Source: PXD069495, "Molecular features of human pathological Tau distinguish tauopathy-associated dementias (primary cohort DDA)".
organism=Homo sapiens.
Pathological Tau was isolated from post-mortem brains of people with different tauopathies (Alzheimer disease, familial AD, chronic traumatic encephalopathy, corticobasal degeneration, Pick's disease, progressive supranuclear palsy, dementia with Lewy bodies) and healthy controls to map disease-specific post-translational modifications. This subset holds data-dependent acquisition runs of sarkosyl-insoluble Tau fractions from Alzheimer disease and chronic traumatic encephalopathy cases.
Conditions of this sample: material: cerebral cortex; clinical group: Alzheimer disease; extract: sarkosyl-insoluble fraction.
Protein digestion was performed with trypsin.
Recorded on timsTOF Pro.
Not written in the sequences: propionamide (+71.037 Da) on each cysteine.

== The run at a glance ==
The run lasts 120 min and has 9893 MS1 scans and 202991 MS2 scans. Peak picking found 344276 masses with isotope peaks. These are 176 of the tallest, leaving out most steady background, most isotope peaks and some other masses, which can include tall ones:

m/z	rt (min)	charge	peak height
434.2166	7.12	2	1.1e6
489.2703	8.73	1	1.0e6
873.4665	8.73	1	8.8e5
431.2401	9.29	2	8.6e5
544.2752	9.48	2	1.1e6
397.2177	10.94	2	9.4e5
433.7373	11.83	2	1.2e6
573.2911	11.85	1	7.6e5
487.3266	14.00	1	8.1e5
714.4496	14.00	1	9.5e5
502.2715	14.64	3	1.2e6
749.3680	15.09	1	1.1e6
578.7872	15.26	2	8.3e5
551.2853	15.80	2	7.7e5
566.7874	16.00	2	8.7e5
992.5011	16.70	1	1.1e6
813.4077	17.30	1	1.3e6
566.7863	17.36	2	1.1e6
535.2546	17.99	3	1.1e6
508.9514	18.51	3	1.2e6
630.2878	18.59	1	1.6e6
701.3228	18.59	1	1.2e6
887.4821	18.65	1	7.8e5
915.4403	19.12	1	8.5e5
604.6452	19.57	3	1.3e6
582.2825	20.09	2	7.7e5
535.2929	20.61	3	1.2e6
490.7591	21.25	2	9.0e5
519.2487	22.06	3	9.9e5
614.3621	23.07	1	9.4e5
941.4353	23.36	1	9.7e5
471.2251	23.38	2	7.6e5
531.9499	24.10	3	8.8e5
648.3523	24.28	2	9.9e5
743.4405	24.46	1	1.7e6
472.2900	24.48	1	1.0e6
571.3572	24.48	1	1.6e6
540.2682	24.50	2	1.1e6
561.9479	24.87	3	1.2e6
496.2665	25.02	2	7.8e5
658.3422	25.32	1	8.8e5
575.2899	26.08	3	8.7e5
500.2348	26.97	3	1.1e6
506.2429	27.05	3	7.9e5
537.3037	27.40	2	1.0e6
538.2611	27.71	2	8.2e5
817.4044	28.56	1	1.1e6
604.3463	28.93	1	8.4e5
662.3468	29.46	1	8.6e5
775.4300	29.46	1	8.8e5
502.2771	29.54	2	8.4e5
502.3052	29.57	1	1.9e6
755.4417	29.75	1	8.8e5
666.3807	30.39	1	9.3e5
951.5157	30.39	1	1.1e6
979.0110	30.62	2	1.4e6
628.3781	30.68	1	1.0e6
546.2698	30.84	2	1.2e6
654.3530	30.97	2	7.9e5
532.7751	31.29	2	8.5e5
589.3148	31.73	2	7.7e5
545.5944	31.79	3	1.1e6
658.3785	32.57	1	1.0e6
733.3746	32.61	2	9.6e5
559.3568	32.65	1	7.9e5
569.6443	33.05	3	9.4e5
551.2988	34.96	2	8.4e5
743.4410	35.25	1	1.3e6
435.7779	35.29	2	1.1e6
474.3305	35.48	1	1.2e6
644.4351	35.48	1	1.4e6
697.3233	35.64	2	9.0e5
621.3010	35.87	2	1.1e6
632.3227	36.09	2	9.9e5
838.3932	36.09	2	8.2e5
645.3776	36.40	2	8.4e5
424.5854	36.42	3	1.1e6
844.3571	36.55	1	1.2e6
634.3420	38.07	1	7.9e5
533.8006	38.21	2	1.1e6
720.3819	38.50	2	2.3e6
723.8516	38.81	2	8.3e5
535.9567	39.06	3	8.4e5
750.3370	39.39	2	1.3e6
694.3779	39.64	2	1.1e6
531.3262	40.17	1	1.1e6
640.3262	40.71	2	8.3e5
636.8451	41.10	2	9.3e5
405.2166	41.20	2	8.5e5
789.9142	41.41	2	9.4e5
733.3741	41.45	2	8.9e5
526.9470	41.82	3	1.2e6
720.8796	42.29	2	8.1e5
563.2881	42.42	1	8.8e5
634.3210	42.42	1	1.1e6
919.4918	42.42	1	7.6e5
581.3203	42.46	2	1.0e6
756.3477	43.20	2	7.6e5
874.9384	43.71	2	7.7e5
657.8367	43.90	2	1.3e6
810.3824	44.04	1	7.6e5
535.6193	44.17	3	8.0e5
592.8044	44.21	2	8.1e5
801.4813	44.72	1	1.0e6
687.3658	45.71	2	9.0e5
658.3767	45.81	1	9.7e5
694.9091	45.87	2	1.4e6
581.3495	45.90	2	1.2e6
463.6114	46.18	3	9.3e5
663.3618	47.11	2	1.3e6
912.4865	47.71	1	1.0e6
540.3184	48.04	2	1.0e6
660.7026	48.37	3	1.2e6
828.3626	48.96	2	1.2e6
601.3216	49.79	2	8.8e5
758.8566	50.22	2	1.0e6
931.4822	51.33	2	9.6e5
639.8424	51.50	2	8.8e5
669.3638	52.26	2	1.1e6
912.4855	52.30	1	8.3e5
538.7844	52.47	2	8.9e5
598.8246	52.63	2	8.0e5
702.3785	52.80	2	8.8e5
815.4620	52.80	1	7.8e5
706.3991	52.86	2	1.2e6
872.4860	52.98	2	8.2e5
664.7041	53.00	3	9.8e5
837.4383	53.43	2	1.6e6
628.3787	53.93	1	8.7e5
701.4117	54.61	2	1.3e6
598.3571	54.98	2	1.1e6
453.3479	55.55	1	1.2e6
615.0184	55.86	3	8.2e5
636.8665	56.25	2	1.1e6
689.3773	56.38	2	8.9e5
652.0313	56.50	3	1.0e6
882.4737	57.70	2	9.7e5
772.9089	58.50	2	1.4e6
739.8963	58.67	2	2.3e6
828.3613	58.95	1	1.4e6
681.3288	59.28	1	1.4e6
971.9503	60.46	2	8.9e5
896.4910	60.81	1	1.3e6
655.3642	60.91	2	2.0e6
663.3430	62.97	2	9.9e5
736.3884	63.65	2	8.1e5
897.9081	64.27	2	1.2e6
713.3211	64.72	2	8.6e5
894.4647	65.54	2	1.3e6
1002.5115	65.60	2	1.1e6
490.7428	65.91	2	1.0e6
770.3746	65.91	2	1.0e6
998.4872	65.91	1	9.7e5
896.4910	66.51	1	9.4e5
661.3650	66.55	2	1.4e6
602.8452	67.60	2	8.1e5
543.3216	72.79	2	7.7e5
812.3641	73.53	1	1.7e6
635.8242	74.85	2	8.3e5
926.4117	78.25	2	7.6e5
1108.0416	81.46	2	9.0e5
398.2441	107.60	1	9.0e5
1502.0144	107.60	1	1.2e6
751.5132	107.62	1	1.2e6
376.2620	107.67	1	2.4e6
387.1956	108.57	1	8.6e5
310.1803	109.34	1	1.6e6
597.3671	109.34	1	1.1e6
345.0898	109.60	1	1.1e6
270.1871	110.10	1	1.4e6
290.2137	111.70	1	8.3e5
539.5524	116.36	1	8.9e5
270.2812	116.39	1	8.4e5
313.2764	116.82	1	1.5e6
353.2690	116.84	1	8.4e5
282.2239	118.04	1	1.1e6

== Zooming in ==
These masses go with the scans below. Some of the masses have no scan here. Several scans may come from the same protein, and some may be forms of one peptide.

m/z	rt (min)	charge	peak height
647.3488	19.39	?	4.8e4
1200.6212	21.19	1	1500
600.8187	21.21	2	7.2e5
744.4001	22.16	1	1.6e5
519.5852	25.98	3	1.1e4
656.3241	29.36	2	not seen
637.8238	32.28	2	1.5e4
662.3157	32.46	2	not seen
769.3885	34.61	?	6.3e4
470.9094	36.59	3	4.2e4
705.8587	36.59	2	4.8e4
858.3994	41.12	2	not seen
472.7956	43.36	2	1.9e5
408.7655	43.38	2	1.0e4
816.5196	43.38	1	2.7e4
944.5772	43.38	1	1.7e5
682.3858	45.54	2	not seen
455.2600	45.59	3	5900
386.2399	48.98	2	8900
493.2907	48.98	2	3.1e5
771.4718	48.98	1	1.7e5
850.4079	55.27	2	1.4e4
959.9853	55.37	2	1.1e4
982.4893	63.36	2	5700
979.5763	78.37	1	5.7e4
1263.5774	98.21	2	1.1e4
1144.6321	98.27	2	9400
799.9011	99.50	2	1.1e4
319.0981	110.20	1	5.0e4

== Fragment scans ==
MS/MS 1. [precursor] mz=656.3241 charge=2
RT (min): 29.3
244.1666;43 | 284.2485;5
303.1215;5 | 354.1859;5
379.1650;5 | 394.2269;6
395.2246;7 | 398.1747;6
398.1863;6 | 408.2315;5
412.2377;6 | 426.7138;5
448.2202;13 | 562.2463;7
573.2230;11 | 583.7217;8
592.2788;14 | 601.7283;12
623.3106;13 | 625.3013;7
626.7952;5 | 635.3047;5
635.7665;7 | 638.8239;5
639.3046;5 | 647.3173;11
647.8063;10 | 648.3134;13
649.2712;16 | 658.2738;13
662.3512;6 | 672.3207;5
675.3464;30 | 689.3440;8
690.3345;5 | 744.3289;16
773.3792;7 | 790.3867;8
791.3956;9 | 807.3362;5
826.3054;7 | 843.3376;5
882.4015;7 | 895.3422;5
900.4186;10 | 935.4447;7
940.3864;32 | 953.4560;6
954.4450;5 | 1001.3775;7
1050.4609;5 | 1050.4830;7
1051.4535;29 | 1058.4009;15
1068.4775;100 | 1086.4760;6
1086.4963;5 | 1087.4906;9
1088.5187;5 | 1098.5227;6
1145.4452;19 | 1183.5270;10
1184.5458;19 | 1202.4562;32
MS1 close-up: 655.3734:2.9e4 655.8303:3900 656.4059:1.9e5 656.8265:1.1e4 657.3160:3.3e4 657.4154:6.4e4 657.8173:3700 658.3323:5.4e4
Suggested sequence: KPWNYTYDPK 99%
Protein: Glycogenin-1 (GYG1, P46976)
Ions assigned: 1068.48 b8 | 244.17 y2 | 1051.45 b8-NH3 | 592.28 y9²⁺ | 623.31 y5 | 648.31 precursor-NH3²⁺ isotope | 647.32 precursor-H2O²⁺ | 647.81 precursor-NH3²⁺ | 900.42 y7 | 1183.53 y9 | 689.34 b5 | 790.39 b6 | 935.44 b7-H2O | 882.40 y7-H2O | 412.24 b3 | 953.46 b7 | 398.19 int(PWN) | 394.23 b3-H2O | 672.32 b5-NH3 | 1050.46 b8-H2O | 1086.50 y8 | 379.17 int(NYT)

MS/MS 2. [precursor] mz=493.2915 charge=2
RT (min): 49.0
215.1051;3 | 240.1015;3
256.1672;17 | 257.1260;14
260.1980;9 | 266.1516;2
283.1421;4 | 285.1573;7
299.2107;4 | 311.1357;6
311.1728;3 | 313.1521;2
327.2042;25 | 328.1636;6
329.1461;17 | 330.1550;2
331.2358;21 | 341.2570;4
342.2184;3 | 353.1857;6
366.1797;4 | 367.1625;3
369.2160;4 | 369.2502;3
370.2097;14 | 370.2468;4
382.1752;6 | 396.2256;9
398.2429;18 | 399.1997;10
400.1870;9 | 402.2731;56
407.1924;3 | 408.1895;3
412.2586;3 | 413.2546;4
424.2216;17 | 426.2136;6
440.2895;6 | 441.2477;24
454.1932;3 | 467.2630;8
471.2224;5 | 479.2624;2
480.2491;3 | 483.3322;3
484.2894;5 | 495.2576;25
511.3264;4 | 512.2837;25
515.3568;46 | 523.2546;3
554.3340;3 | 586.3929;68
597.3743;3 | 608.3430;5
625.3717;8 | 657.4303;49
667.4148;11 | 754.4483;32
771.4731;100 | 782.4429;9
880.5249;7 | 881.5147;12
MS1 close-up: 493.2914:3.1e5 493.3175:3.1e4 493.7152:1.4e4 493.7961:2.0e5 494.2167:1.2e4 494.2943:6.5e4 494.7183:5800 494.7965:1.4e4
Suggested sequence: DVNAAIAAIK 99%
Protein: Tubulin alpha-4A chain (TUBA4A, P68366)
Ions assigned: 771.47 y8 | 586.39 y6 | 402.27 y4 | 657.43 y7 | 515.36 y5 | 754.45 y8-NH3 | 327.20 int(AAIA) | 331.24 y3 | 256.17 int(AAI) | 329.15 b3 | 257.13 int(NAA) | 370.21 int(NAAI) | 260.20 y2 | 400.19 b4 | 285.16 int(VNA) | 311.14 b3-H2O | 382.18 b4-H2O | 471.22 b5 | 484.29 precursor-H2O²⁺ | 215.11 b2 | 369.25 int(IAAI) | 454.19 b5-NH3

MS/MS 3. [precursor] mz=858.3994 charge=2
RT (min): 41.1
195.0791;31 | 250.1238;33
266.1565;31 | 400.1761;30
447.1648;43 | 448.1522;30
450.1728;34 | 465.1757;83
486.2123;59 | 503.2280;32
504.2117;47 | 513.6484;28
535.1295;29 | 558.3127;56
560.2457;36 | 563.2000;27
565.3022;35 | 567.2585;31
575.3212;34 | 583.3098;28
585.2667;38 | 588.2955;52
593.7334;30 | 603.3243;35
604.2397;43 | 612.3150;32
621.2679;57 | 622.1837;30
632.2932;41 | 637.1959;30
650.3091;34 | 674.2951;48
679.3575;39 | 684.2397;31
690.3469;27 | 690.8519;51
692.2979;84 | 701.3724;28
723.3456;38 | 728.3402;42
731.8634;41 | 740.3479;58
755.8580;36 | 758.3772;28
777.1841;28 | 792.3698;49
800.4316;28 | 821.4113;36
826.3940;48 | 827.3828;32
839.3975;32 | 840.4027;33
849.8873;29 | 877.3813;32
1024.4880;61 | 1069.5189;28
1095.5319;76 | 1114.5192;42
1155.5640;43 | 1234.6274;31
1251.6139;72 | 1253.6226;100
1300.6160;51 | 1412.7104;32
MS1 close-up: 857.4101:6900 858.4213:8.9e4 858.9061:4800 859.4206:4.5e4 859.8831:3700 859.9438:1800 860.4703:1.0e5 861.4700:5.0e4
Suggested sequence: ECISVHVGQAGVQM[Oxidation]GN 99%
Protein: Tubulin alpha-4A chain (TUBA4A, P68366)
Ions assigned: 692.30 y7 | 465.18 y4 | 1095.53 b10 | 1251.61 b12 | 1024.49 b9 | 740.35 b6 | 621.27 y6 | 792.37 b15²⁺ | 826.39 precursor-CH4SO²⁺ | 504.21 b4 | 447.16 y4-H2O | 604.24 y6-NH3 | 585.27 b5-H2O | 821.41 b7-H2O | 650.31 y13²⁺ | 840.40 b7 isotope | 1412.71 y14 | 839.40 b7 | 877.38 y9 | 448.15 y4-NH3 | 849.89 precursor-NH3²⁺ | 690.35 b13²⁺

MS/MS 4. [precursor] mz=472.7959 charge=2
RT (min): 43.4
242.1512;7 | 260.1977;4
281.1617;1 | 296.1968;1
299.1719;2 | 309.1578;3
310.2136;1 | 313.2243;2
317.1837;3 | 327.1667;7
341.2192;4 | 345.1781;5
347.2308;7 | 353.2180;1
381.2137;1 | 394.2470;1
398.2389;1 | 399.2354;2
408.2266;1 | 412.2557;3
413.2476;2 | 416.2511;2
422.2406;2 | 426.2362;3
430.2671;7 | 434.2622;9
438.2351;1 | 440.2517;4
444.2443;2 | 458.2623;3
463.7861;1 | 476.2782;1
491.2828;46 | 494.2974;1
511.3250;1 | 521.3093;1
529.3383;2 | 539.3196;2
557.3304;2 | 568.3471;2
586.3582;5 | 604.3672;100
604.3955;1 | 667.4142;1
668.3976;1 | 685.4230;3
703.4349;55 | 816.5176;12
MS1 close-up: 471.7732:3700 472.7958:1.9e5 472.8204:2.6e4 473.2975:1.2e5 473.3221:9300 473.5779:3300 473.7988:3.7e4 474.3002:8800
Suggested sequence: GALVLGSSLK 99%
Protein: Glycogenin-1 (GYG1, P46976)
Ions assigned: 604.37 y6 | 703.43 y7 | 491.28 y5 | 816.52 y8 | 434.26 y4 | 347.23 y3 | 242.15 b3 | 586.36 y6-H2O | 345.18 int(LGSS) | 260.20 y2 | 341.22 b4 | 685.42 y7-H2O | 313.22 a4 | 416.25 y4-H2O | 511.33 b6 | 463.79 precursor-H2O²⁺

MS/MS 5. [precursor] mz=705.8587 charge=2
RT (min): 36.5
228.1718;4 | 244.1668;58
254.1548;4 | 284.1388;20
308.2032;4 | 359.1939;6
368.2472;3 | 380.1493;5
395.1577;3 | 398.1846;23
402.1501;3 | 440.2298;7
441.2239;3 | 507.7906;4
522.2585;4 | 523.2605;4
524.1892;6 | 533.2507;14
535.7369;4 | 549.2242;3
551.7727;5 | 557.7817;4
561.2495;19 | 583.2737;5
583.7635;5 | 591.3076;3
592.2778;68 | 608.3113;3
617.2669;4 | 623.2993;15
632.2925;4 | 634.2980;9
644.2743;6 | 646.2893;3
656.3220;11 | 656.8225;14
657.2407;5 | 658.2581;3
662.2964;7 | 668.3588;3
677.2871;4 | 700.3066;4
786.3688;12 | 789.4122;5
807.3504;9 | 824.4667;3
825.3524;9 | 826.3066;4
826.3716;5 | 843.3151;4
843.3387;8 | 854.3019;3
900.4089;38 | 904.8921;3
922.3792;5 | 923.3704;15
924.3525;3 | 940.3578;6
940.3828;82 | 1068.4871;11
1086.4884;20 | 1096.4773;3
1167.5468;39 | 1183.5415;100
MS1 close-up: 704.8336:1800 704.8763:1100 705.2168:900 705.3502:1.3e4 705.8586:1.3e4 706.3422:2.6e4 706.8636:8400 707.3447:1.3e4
Relative to scan 1, the neutral mass is about 99.07 Da heavier. Recurring here: that scan's y2, y5, y7, y8, y9 and y9²⁺. Moved by the same mass: scan 1's b8 to 1167.55 (b9 here).
Suggested sequence: VKPWNYTYDPK 99%
Protein: Glycogenin-1 (GYG1, P46976)
Ions assigned: 1183.54 y9 | 592.28 y9²⁺ | 244.17 y2 | 1167.55 b9 | 900.41 y7 | 398.18 int(PWN) | 284.14 int(PW) | 1086.49 y8 | 561.25 int(PWNY) | 623.30 y5 | 656.82 y10²⁺ isotope | 786.37 y6 | 656.32 y10²⁺ | 1068.49 y8-H2O | 825.35 int(PWNYTY) | 662.30 int(PWNYT) | 359.19 y3 | 583.76 y9-NH3²⁺ | 583.27 y9-H2O²⁺ | 522.26 y4 | 228.17 b2 | 608.31 b5-NH3

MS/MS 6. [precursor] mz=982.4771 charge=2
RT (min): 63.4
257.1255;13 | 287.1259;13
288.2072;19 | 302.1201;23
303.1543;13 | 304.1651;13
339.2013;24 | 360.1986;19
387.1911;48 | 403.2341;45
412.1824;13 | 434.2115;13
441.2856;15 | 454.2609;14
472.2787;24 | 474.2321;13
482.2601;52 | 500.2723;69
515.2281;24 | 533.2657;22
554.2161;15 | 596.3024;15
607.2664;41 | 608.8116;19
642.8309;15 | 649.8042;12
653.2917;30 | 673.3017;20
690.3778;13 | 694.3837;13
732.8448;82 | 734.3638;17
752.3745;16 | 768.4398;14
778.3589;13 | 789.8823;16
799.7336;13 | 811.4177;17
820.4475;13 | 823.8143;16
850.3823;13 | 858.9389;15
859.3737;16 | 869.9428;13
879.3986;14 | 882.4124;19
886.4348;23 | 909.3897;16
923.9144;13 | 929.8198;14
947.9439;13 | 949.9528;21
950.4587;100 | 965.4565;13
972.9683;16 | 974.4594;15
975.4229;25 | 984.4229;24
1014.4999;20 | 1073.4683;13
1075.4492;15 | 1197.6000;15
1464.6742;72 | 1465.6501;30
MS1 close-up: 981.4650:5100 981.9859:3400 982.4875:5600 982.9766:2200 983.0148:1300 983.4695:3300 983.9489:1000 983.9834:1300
Suggested sequence: SLGEIPAM[Oxidation]AQPFVSSEER 75%; else another sequence or form 25%
Protein: Glycogenin-1 (GYG1, P46976), if the peptide is right
Ions assigned: 950.46 y8 | 732.84 y13²⁺ | 1464.67 y13 | 500.27 b5 | 482.26 b5-H2O | 387.19 b4 | 607.27 y5 | 472.28 a5 | 515.23 int(PAM[Oxidation]AQ) | 886.43 b9 | 1014.50 b10 | 882.41 y16²⁺ | 304.17 y2

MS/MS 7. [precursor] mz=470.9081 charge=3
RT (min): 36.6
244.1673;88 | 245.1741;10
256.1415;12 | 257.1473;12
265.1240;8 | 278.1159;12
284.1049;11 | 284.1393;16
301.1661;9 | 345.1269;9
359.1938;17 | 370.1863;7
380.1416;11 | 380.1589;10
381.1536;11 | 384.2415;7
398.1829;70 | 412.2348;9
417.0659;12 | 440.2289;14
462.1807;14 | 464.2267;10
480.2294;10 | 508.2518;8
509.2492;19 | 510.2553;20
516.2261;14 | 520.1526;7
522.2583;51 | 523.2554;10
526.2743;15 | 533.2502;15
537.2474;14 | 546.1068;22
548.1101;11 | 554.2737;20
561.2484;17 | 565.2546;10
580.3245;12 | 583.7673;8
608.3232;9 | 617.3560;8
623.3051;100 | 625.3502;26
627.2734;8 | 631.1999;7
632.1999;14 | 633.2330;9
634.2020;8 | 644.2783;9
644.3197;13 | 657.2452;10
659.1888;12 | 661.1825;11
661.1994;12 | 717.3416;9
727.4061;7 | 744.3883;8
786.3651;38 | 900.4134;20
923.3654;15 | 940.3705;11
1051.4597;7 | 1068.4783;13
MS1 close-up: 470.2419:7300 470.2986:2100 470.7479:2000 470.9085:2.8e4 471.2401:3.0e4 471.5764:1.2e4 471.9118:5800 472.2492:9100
The same neutral mass as scan 5, in a different charge state and at about the same time. Shared peaks include scan 5's y2, y3, y4, y5, y6 and y7.
Suggested sequence: VKPWNYTYDPK 99%
Protein: Glycogenin-1 (GYG1, P46976)
Ions assigned: 623.31 y5 | 244.17 y2 | 398.18 int(PWN) | 522.26 y4 | 786.37 y6 | 625.35 b5 | 900.41 y7 | 561.25 int(PWNY) | 359.19 y3 | 1068.48 y8-H2O | 608.32 b5-NH3 | 412.23 int(KPW) | 583.77 y9-NH3²⁺

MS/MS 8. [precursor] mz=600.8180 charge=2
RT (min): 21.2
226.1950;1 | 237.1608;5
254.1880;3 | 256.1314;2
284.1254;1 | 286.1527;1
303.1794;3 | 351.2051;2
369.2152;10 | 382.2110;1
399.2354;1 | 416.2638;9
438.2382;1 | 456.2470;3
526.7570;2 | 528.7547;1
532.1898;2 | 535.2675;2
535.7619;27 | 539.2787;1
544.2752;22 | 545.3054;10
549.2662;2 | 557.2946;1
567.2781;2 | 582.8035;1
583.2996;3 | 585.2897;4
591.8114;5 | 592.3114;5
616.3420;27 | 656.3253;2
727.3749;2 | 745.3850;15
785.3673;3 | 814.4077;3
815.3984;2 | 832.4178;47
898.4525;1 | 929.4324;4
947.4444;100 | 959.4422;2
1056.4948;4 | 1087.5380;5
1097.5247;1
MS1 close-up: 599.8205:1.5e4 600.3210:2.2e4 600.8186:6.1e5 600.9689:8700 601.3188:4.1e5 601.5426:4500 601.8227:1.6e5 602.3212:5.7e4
Suggested sequence: LREDAAQ[Deamidated]LQR 95%
Protein: Exocyst complex component 3-like protein 2 (EXOC3L2, Q2M3D2)
Ions assigned: 616.34 y5 | 535.76 y9-NH3²⁺ | 544.28 y9²⁺ | 545.31 y4 | 416.26 y3 | 592.31 precursor-NH3²⁺ | 591.81 precursor-H2O²⁺ | 1087.54 y9 | 585.29 b5 | 303.18 y2 | 785.37 b7 | 567.28 b5-H2O | 535.27 y9-H2O²⁺ | 656.33 b6 | 286.15 y2-NH3 | 382.21 b3-NH3 | 898.45 b8 | 399.24 b3

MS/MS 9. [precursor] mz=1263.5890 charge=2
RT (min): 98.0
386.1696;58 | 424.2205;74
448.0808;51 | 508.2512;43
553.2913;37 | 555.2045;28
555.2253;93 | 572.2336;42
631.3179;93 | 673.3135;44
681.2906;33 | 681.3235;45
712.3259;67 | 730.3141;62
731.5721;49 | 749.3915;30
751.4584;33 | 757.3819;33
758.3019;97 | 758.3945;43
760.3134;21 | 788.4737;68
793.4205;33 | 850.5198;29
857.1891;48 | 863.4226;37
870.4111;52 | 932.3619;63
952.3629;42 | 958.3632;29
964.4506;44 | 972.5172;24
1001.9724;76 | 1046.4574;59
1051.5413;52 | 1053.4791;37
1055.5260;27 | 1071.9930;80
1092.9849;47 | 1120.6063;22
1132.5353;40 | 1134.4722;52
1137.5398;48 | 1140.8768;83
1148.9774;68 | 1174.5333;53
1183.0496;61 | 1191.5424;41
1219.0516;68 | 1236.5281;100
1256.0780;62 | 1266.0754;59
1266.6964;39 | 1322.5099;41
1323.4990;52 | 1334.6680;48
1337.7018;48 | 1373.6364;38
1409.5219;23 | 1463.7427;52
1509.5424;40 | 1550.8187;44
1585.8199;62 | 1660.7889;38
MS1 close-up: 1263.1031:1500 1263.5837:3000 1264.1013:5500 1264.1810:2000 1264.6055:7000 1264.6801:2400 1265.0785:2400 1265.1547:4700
Suggested sequence: [Acetyl]-TGNAGEWCLM[Oxidation]ESDPGVFTELIK 60%; else another sequence or form 40%
Protein: Ubiquitin carboxyl-terminal hydrolase isozyme L5 (UCHL5, Q9Y5K5), if the peptide is right
Ions assigned: 932.36 b8 | 1183.05 y21-H2O²⁺ | 386.17 b4 | 572.23 b6 | 555.20 b6-NH3

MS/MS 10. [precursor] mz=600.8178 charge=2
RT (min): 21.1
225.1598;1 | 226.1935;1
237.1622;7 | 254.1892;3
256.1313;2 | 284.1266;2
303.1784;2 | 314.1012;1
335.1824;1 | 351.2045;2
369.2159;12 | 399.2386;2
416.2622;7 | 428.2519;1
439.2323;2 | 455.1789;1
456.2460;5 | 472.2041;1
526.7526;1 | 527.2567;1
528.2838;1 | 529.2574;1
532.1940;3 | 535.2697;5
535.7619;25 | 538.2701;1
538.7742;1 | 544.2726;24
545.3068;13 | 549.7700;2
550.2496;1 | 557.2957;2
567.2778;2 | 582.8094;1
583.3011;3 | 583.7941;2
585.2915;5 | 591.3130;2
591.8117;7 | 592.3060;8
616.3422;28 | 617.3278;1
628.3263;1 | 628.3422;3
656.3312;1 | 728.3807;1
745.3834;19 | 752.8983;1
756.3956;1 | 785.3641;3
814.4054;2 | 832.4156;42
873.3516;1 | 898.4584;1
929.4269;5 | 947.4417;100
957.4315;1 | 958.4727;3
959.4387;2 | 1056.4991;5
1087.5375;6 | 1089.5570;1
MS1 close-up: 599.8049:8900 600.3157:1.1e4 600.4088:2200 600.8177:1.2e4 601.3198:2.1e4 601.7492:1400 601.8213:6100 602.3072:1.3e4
The same precursor as scan 8 and at about the same time. The peaks in common include that scan's b7, b8, y2, y3, y4, y5, y9 and y9²⁺.
Suggested sequence: LREDAAQ[Deamidated]LQR 95%
Protein: Exocyst complex component 3-like protein 2 (EXOC3L2, Q2M3D2)
Ions assigned: 616.34 y5 | 535.76 y9-NH3²⁺ | 544.27 y9²⁺ | 545.31 y4 | 592.31 precursor-NH3²⁺ | 416.26 y3 | 591.81 precursor-H2O²⁺ | 1087.54 y9 | 585.29 b5 | 535.27 y9-H2O²⁺ | 628.34 a6 | 785.36 b7 | 303.18 y2 | 399.24 b3 | 567.28 b5-H2O | 898.46 b8 | 528.28 y4-NH3 | 656.33 b6

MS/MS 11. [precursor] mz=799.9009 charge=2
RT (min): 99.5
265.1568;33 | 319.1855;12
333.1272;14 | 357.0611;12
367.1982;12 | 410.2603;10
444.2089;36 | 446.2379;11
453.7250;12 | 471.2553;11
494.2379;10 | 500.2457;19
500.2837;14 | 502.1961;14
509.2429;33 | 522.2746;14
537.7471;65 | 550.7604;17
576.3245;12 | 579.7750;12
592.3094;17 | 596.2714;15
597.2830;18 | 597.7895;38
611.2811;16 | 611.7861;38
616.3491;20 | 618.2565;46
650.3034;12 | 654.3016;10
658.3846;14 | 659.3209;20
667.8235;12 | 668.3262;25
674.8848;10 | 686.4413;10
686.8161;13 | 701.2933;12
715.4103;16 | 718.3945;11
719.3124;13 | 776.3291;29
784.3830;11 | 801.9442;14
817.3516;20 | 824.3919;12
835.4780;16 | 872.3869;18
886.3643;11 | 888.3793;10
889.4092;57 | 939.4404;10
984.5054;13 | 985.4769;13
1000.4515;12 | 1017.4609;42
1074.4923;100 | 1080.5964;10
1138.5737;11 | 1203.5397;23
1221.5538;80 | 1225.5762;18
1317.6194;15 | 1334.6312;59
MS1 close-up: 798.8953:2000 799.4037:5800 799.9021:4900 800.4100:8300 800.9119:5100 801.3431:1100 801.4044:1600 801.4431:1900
Suggested sequence: LSDQCTGLQGFLVF 99%
Protein: Tubulin alpha-4A chain (TUBA4A, P68366)
Ions assigned: 1074.49 b10 | 1221.55 b11 | 1334.63 b12 | 889.41 b8 | 618.26 b5 | 1017.46 b9 | 444.21 b4 | 265.16 y2 | 776.33 b7 | 1203.54 b11-H2O | 872.39 b8-NH3 | 1317.62 b12-NH3 | 719.31 b6 | 1000.45 b9-NH3 | 701.29 b6-H2O | 446.24 int(LQGF) | 1138.57 y10-NH3

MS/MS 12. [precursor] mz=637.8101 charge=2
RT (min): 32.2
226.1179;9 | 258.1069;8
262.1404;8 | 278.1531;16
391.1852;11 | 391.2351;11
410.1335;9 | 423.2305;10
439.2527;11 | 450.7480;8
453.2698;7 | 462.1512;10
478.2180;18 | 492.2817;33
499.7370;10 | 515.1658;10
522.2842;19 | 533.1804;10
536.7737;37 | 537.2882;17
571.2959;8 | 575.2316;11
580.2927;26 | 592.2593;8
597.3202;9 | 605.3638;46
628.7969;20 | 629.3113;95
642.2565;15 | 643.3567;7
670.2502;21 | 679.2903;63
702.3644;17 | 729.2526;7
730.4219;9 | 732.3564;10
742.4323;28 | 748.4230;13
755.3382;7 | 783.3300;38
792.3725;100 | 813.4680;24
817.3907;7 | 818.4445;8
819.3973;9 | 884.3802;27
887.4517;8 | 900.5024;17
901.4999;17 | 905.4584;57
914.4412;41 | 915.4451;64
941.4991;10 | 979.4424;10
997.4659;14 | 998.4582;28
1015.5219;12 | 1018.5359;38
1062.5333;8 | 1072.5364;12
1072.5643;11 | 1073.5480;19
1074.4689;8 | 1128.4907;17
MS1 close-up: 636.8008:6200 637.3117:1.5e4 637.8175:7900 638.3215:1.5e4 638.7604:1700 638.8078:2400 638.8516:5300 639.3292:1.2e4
Suggested sequence: DSGDSAHLTLMK 99%
Protein: Glycogenin-1 (GYG1, P46976)
Ions assigned: 605.36 y5 | 783.33 b8 | 536.77 y10²⁺ | 492.28 y4 | 742.43 y6 | 884.38 b9 | 580.29 y11²⁺ | 813.47 y7 | 670.25 b7 | 628.80 precursor-H2O²⁺ | 901.50 y8 isotope | 1128.49 b11 | 900.50 y8 | 278.15 y2 | 997.47 b10 | 1072.54 y10 | 1015.52 y9 | 391.24 y3 | 533.18 b6 | 979.44 b10-H2O | 462.15 b5 | 515.17 b6-H2O | 450.75 y8²⁺ | 571.30 y11-H2O²⁺

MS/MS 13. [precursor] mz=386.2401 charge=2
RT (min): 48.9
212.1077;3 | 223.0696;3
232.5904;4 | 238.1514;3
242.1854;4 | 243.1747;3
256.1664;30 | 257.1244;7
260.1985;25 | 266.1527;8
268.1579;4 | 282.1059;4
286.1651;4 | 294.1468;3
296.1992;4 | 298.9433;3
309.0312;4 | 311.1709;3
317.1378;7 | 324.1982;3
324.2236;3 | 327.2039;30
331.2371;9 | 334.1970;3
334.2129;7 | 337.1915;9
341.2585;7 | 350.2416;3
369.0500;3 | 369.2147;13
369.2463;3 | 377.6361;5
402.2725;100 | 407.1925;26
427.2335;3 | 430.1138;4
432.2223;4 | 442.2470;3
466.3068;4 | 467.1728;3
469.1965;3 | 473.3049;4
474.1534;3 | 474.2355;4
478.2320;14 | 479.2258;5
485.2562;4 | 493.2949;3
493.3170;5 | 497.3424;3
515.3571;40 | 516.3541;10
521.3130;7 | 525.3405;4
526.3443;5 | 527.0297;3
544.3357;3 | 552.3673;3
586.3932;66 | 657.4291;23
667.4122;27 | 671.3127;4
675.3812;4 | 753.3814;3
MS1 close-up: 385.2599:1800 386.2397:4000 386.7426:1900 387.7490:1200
Against scan 2, the neutral mass is about 214.10 Da lighter. The two peak together, so the shorter may have broken off the longer in the ion source. Shared peaks include scan 2's y2, y3, y4, y5, y6 and y7. Shifted by that mass: scan 2's b5 to 257.12 (b3 here).
Suggested sequence: NAAIAAIK 99%
Protein: Tubulin alpha-4A chain (TUBA4A, P68366)
Ions assigned: 402.27 y4 | 586.39 y6 | 515.36 y5 | 327.20 int(AAIA) | 256.17 int(AAI) | 260.20 y2 | 657.43 y7 | 331.24 y3 | 257.12 b3 | 242.19 y2-H2O | 243.17 y2-NH3

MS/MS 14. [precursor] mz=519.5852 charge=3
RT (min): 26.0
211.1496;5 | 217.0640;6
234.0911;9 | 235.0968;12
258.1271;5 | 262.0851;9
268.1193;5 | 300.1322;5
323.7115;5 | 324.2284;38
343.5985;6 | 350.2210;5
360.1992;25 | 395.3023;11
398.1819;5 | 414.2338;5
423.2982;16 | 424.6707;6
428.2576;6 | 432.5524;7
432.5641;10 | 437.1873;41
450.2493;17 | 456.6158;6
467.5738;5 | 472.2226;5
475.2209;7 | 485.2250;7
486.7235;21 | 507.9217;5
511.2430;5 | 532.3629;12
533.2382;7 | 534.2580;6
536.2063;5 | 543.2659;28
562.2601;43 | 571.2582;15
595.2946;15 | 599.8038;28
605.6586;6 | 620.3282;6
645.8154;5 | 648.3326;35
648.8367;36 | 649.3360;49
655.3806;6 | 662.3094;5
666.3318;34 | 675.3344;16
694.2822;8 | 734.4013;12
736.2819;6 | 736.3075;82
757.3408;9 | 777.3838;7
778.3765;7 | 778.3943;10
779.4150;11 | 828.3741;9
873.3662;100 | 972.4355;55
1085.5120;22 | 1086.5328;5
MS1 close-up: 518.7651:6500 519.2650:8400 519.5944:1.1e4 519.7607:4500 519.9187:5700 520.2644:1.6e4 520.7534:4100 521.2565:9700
Suggested sequence: SCPIIVHCSDGAGR 99%
Protein: Receptor-type tyrosine-protein phosphatase N2 (PTPRN2, Q92932) (or a close relative)
Ions assigned: 873.37 y8 | 736.31 y7 | 972.44 y9 | 649.34 y12²⁺ 2nd isotope | 562.26 y6 | 437.19 y8²⁺ | 324.23 int(PII) | 648.84 y12²⁺ isotope | 648.33 y12²⁺ | 543.27 y10²⁺ | 599.80 y11²⁺ | 360.20 y4 | 1085.51 y10 | 486.72 y9²⁺ | 423.30 int(PIIV) | 734.40 int(PIIVHC) | 262.09 b2 | 234.09 a2 | 475.22 y5 | 534.26 y10-H2O²⁺ | 350.22 int(IVH) | 472.22 b4

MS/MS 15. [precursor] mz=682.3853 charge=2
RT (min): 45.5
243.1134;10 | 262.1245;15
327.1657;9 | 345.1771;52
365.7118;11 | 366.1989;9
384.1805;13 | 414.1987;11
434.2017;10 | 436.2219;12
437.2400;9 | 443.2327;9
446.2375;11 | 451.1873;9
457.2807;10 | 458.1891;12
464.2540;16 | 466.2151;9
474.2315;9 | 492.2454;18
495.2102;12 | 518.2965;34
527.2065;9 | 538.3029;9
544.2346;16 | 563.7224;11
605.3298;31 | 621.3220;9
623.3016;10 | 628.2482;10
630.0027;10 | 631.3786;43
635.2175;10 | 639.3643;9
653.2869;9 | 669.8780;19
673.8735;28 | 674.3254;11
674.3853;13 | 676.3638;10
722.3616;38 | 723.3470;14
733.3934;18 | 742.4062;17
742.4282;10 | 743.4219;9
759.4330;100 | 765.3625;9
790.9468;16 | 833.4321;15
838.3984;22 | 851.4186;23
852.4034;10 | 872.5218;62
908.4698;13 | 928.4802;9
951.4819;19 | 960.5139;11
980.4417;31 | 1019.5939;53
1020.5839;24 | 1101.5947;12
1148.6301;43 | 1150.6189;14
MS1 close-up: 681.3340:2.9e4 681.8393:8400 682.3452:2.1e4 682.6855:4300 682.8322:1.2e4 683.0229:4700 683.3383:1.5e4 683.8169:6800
Suggested sequence: SKEFLQINSLGK 99%
Protein: Glutathione S-transferase theta-2B (GSTT2B, P0CG30) (or a close relative)
Ions assigned: 759.43 y7 | 872.52 y8 | 1019.59 y9 | 345.18 b3 | 1148.63 y10 | 631.38 y6 | 518.30 y5 | 605.33 b5 | 673.87 precursor-NH3²⁺ | 492.25 b4 | 733.39 b6 | 742.41 y7-NH3 | 464.25 a4 | 960.51 b8 | 327.17 b3-H2O | 474.23 b4-H2O

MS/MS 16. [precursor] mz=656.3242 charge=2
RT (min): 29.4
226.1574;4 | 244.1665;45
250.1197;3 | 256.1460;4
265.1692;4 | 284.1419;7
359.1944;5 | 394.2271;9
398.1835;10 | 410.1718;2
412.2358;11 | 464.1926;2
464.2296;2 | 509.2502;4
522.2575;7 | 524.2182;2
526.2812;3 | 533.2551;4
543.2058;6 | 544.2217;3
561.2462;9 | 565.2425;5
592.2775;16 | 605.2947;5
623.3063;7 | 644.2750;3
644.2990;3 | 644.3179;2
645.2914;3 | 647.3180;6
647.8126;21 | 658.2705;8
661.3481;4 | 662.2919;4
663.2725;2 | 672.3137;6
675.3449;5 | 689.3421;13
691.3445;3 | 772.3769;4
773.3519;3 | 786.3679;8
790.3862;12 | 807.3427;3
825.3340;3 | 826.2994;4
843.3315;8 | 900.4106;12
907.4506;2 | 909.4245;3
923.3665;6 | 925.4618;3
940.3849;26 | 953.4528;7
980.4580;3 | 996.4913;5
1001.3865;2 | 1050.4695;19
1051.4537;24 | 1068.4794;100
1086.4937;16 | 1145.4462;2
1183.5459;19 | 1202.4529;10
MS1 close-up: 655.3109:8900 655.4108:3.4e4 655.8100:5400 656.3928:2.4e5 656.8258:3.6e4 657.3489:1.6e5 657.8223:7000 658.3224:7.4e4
Same precursor as scan 1 and at about the same time. Recurring here: scan 1's b7, b8, y2, y5, y7, y8, y9 and y9²⁺.
Suggested sequence: KPWNYTYDPK 99%
Protein: Glycogenin-1 (GYG1, P46976)
Ions assigned: 1068.48 b8 | 244.17 y2 | 1051.45 b8-NH3 | 647.81 precursor-NH3²⁺ | 1183.55 y9 | 1050.47 b8-H2O | 1086.49 y8 | 592.28 y9²⁺ | 689.34 b5 | 790.39 b6 | 900.41 y7 | 412.24 b3 | 398.18 int(PWN) | 561.25 int(PWNY) | 394.23 b3-H2O | 786.37 y6 | 623.31 y5 | 522.26 y4 | 284.14 int(PW) | 953.45 b7 | 647.32 precursor-H2O²⁺ | 672.31 b5-NH3 | 605.29 y5-H2O | 359.19 y3 | 565.24 int(WNYT) | 509.25 b4-NH3 | 662.29 int(PWNYT) | 256.15 int(PW-CO) | 772.38 b6-H2O | 226.16 b2 | 661.35 a5 | 526.28 b4 | 925.46 a7 | 464.19 int(WNY)

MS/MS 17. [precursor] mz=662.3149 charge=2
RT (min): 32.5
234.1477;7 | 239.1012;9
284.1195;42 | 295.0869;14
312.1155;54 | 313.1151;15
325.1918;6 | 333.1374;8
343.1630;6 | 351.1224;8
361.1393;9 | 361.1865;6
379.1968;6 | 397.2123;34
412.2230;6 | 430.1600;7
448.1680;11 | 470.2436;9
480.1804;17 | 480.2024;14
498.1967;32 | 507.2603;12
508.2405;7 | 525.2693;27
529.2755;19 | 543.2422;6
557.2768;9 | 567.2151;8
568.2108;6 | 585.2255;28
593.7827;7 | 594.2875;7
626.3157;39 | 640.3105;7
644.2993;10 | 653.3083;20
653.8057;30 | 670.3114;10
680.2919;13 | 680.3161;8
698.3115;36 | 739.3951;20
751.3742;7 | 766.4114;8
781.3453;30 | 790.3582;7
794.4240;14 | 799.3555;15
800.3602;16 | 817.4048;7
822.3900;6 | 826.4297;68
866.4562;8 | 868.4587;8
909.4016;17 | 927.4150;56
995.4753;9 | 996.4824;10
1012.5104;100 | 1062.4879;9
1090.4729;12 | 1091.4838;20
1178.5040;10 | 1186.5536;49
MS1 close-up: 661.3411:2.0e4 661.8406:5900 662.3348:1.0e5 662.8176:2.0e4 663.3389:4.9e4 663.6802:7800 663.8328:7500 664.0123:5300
Suggested sequence: HCWSLTQYSK 99%
Protein: Glycogenin-1 (GYG1, P46976)
Ions assigned: 1012.51 y8 | 826.43 y7 | 927.42 b7 | 312.12 b2 | 1186.55 y9 | 284.12 a2 | 626.32 y5 | 698.31 b5 | 397.21 y3 | 498.20 b3 | 781.35 b6-H2O | 653.81 precursor-NH3²⁺ | 585.23 b4 | 525.27 y4 | 653.31 precursor-H2O²⁺ | 739.40 y6 | 909.40 b7-H2O | 480.18 b3-H2O | 799.36 b6 | 680.29 b5-H2O | 1090.47 b8 | 507.26 y4-H2O | 448.17 int(CWS) | 996.48 y8-NH3 isotope | 670.31 a5 | 1062.49 a8 | 995.48 y8-NH3 | 567.22 b4-H2O | 234.15 y2 | 508.24 y4-NH3 | 594.29 y9²⁺ isotope | 593.78 y9²⁺ | 379.20 y3-H2O

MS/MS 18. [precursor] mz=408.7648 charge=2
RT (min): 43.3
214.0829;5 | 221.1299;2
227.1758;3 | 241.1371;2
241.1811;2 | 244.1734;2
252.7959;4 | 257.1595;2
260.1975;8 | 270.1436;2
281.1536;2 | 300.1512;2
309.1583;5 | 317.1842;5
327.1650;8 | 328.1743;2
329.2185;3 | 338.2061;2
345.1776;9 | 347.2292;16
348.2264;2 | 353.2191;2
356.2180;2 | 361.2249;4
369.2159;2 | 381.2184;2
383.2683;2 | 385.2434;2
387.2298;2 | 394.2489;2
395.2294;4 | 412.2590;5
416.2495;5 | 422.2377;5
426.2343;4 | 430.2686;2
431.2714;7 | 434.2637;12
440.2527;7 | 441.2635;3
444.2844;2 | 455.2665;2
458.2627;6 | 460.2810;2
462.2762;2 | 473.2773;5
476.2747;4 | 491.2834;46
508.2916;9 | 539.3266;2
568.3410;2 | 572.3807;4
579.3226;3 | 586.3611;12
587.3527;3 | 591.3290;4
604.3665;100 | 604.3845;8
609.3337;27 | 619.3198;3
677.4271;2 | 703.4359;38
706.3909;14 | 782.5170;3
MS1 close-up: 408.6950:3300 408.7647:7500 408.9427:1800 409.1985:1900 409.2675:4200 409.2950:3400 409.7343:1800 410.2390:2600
Relative to scan 4, the neutral mass is about 128.06 Da lighter. The two peak together, so the shorter may have broken off the longer in the ion source. Recurring here: scan 4's y2, y3, y4, y5, y6 and y7. Moved by the same mass: scan 4's b6 to 383.27 (b4 here).
Suggested sequence: LVLGSSLK 98%
Protein: Glycogenin-1 (GYG1, P46976) (or a close relative)
Ions assigned: 604.37 y6 | 491.28 y5 | 703.44 y7 | 347.23 y3 | 586.36 y6-H2O | 434.26 y4 | 345.18 int(LGSS) | 260.20 y2 | 473.28 y5-H2O | 416.25 y4-H2O | 329.22 y3-H2O | 383.27 b4

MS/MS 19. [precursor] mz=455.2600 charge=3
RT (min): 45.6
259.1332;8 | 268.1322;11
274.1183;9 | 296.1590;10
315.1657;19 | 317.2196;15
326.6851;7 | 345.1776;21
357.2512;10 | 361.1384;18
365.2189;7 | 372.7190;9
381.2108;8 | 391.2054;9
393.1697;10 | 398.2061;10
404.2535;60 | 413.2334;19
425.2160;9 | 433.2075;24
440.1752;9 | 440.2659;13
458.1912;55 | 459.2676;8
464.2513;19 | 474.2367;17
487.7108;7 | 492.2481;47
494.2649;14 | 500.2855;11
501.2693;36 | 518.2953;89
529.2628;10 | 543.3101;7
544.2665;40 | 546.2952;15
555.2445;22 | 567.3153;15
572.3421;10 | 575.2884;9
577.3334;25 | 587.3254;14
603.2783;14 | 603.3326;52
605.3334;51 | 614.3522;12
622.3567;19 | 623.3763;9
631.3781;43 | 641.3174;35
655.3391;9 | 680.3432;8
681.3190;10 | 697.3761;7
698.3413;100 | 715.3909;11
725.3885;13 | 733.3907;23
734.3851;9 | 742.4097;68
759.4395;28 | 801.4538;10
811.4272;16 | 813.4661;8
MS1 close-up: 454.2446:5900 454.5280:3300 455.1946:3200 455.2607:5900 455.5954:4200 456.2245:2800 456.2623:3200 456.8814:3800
The same neutral mass as scan 15, at another charge and at about the same time. The peaks in common include that scan's b3, b4, b5, b6, y5, y6 and y7.
Suggested sequence: SKEFLQINSLGK 99%
Protein: Glutathione S-transferase theta-2B (GSTT2B, P0CG30) (or a close relative)
Ions assigned: 518.30 y5 | 742.41 y7-NH3 | 404.25 y4 | 605.33 b5 | 492.25 b4 | 631.38 y6 | 501.27 y5-NH3 | 759.44 y7 | 577.33 a5 | 733.39 b6 | 345.18 b3 | 315.17 int(INS) | 464.25 a4 | 474.24 b4-H2O | 317.22 y3 | 587.33 b5-H2O | 614.35 y6-NH3 | 500.29 y5-H2O

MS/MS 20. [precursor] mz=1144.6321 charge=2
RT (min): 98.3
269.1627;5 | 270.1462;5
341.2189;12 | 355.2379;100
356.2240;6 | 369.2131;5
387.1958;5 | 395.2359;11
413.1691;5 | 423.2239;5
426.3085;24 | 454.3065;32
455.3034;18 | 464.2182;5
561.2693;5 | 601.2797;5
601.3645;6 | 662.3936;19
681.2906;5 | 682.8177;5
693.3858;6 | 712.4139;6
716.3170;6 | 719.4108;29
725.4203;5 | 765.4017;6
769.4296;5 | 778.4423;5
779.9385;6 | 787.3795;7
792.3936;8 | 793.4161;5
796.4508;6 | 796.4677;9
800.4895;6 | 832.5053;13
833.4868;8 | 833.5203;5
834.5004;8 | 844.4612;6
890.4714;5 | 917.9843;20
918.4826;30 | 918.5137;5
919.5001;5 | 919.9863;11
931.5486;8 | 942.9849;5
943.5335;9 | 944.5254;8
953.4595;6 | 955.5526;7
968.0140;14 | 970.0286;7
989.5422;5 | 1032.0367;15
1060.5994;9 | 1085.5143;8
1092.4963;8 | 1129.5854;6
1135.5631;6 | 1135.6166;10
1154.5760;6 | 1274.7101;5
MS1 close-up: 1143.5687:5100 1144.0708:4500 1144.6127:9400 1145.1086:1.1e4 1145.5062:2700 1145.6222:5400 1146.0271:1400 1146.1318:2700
Suggested sequence: LLQVPSSAFADVEVLGPAVTFK 99%
Protein: Receptor-type tyrosine-protein phosphatase N2 (PTPRN2, Q92932)
Ions assigned: 355.24 b3 | 454.31 b4 | 918.48 y18²⁺ isotope | 719.41 y7 | 426.31 a4 | 917.98 y18²⁺ | 662.39 y6 | 832.51 y8 | 341.22 int(LQV) | 395.24 y3 | 1135.62 precursor-H2O²⁺ | 1060.60 y10 | 943.53 b9 | 931.55 y9 | 796.45 b8 | 1129.59 b11 | 725.42 b7 | 778.44 b8-H2O | 369.21 int(PAVT) | 1274.71 y12 | 561.27 int(PSSAFA)

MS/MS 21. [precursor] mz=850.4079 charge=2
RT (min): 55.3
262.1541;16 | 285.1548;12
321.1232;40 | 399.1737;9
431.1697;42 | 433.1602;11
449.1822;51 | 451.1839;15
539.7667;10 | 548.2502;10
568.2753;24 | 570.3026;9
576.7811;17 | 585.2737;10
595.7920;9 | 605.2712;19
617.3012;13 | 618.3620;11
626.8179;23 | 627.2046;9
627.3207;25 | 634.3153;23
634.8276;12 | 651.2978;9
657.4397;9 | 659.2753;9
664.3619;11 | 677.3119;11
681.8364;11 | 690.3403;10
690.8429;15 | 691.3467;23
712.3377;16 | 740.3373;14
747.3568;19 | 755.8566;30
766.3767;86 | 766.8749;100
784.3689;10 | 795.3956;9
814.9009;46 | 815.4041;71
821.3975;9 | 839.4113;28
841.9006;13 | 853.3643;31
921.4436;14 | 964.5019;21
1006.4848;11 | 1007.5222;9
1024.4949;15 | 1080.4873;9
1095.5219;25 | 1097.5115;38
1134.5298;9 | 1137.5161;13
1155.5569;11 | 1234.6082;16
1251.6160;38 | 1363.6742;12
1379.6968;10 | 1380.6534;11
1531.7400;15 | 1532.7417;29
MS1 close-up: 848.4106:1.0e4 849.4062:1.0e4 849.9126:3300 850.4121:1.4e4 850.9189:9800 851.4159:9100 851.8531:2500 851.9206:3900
Relative to scan 3, this peptide measures about 15.98 Da lighter. Recurring here: scan 3's b6, b7, b9, b10, b12 and b13²⁺. Moved by the same mass, divided by the ion's charge: scan 3's b15²⁺ to 784.37, y4 to 449.18, y6 to 605.27.
Suggested sequence: ECISVHVGQAGVQMGN 99%
Protein: Tubulin alpha-4A chain (TUBA4A, P68366)
Ions assigned: 449.18 y4 | 431.17 y4-H2O | 321.12 y3 | 1251.62 b12 | 1097.51 y11 | 755.86 b14²⁺ | 839.41 b7 | 1095.52 b10 | 691.35 b13²⁺ 2nd isotope | 605.27 y6 | 747.36 b14-NH3²⁺ | 576.78 b11²⁺ | 1234.61 b12-NH3 | 1024.49 b9 | 690.84 b13²⁺ isotope | 740.34 b6 | 841.90 precursor-NH3²⁺ | 617.30 b12-H2O²⁺ | 285.15 int(VGQ) | 1006.48 b9-H2O | 681.84 b13-NH3²⁺ | 1379.70 b13 | 784.37 b15²⁺ | 548.25 y5 | 690.34 b13²⁺ | 585.27 b5-H2O | 821.40 b7-H2O | 399.17 b3-H2O | 659.28 y7-NH3 | 1080.49 y11-NH3 | 1134.53 b11-H2O

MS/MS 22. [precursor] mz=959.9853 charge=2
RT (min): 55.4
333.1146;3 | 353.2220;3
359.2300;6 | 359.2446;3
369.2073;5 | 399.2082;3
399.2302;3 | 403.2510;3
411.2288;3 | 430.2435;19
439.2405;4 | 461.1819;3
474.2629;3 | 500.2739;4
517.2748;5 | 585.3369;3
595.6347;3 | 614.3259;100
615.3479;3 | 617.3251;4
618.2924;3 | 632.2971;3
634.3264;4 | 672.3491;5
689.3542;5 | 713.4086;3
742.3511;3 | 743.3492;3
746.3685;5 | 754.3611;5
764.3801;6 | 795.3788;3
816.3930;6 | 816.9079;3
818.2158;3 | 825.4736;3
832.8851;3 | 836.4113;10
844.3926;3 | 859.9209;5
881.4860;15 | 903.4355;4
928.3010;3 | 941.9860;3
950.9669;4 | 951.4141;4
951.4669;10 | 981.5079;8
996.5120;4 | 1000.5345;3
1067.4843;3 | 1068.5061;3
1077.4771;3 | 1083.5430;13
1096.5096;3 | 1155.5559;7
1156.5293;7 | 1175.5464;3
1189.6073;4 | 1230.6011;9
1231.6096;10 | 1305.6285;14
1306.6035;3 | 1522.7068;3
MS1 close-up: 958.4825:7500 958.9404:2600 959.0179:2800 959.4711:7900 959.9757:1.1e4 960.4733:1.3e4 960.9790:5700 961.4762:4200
Suggested sequence: ISSVSSQFSDGPIPSPSAR 99%
Protein: Receptor-type tyrosine-protein phosphatase N2 (PTPRN2, Q92932)
Ions assigned: 614.33 y6 | 430.24 y4 | 881.49 y9 | 1305.63 b13 | 1083.54 y11 | 951.47 precursor-NH3²⁺ | 836.41 b8 | 1231.61 y12 isotope | 1230.60 y12 | 816.39 y16²⁺ | 689.35 b7 | 859.92 y17²⁺ | 369.21 b4-H2O | 517.27 y5 | 996.51 y10 | 903.44 y18²⁺ | 950.97 precursor-H2O²⁺ | 474.26 b5 | 1077.48 b11-H2O

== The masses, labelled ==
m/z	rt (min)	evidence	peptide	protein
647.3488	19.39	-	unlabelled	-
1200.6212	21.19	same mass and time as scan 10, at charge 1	LREDAAQ[Deamidated]LQR	EXOC3L2
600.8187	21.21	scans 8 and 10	LREDAAQ[Deamidated]LQR	EXOC3L2
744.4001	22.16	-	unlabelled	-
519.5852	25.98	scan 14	SCPIIVHCSDGAGR	PTPRN2 (or a close relative)
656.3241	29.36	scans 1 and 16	KPWNYTYDPK	GYG1
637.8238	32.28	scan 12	DSGDSAHLTLMK	GYG1
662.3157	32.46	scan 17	HCWSLTQYSK	GYG1
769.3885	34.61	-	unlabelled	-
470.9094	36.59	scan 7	VKPWNYTYDPK	GYG1
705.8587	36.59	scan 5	VKPWNYTYDPK	GYG1
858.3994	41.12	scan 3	ECISVHVGQAGVQM[Oxidation]GN	TUBA4A
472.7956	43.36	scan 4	GALVLGSSLK	GYG1
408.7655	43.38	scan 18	LVLGSSLK	GYG1 (or a close relative)
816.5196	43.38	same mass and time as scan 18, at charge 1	LVLGSSLK	GYG1 (or a close relative)
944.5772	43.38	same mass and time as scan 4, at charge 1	GALVLGSSLK	GYG1
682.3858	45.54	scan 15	SKEFLQINSLGK	GSTT2B (or a close relative)
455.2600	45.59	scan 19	SKEFLQINSLGK	GSTT2B (or a close relative)
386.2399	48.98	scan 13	NAAIAAIK	TUBA4A
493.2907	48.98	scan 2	DVNAAIAAIK	TUBA4A
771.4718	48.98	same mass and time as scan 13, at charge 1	NAAIAAIK	TUBA4A
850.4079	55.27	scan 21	ECISVHVGQAGVQMGN	TUBA4A
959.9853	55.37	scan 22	ISSVSSQFSDGPIPSPSAR	PTPRN2
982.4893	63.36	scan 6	SLGEIPAM[Oxidation]AQPFVSSEER (uncertain)	GYG1, if the peptide is right
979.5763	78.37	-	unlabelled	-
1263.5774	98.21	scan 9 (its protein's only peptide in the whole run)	[Acetyl]-TGNAGEWCLM[Oxidation]ESDPGVFTELIK (uncertain)	UCHL5, if the peptide is right (rests on one peptide)
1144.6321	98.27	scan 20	LLQVPSSAFADVEVLGPAVTFK	PTPRN2
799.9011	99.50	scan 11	LSDQCTGLQGFLVF	TUBA4A
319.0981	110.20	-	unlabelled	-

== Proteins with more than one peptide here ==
- Scans 1, 4, 5, 7, 12, 16, 17 and 18: 6 peptides of Glycogenin-1 (GYG1, P46976). These scans cover residues 18-27, 65-76, 88-97 and 217-227 of its 350 residues. 1 of the peptides could also come from a close relative. Scan 6 may belong here too.
- Scans 2, 3, 11, 13 and 21: 4 peptides of Tubulin alpha-4A chain (TUBA4A, P68366). These scans cover residues 3-18, 125-138 and 327-336 of its 448 residues.
- Scans 14, 20 and 22: 3 peptides of Receptor-type tyrosine-protein phosphatase N2 (PTPRN2, Q92932). These scans cover residues 536-557, 690-708 and 938-951 of its 1015 residues. 1 of the peptides could also come from a close relative.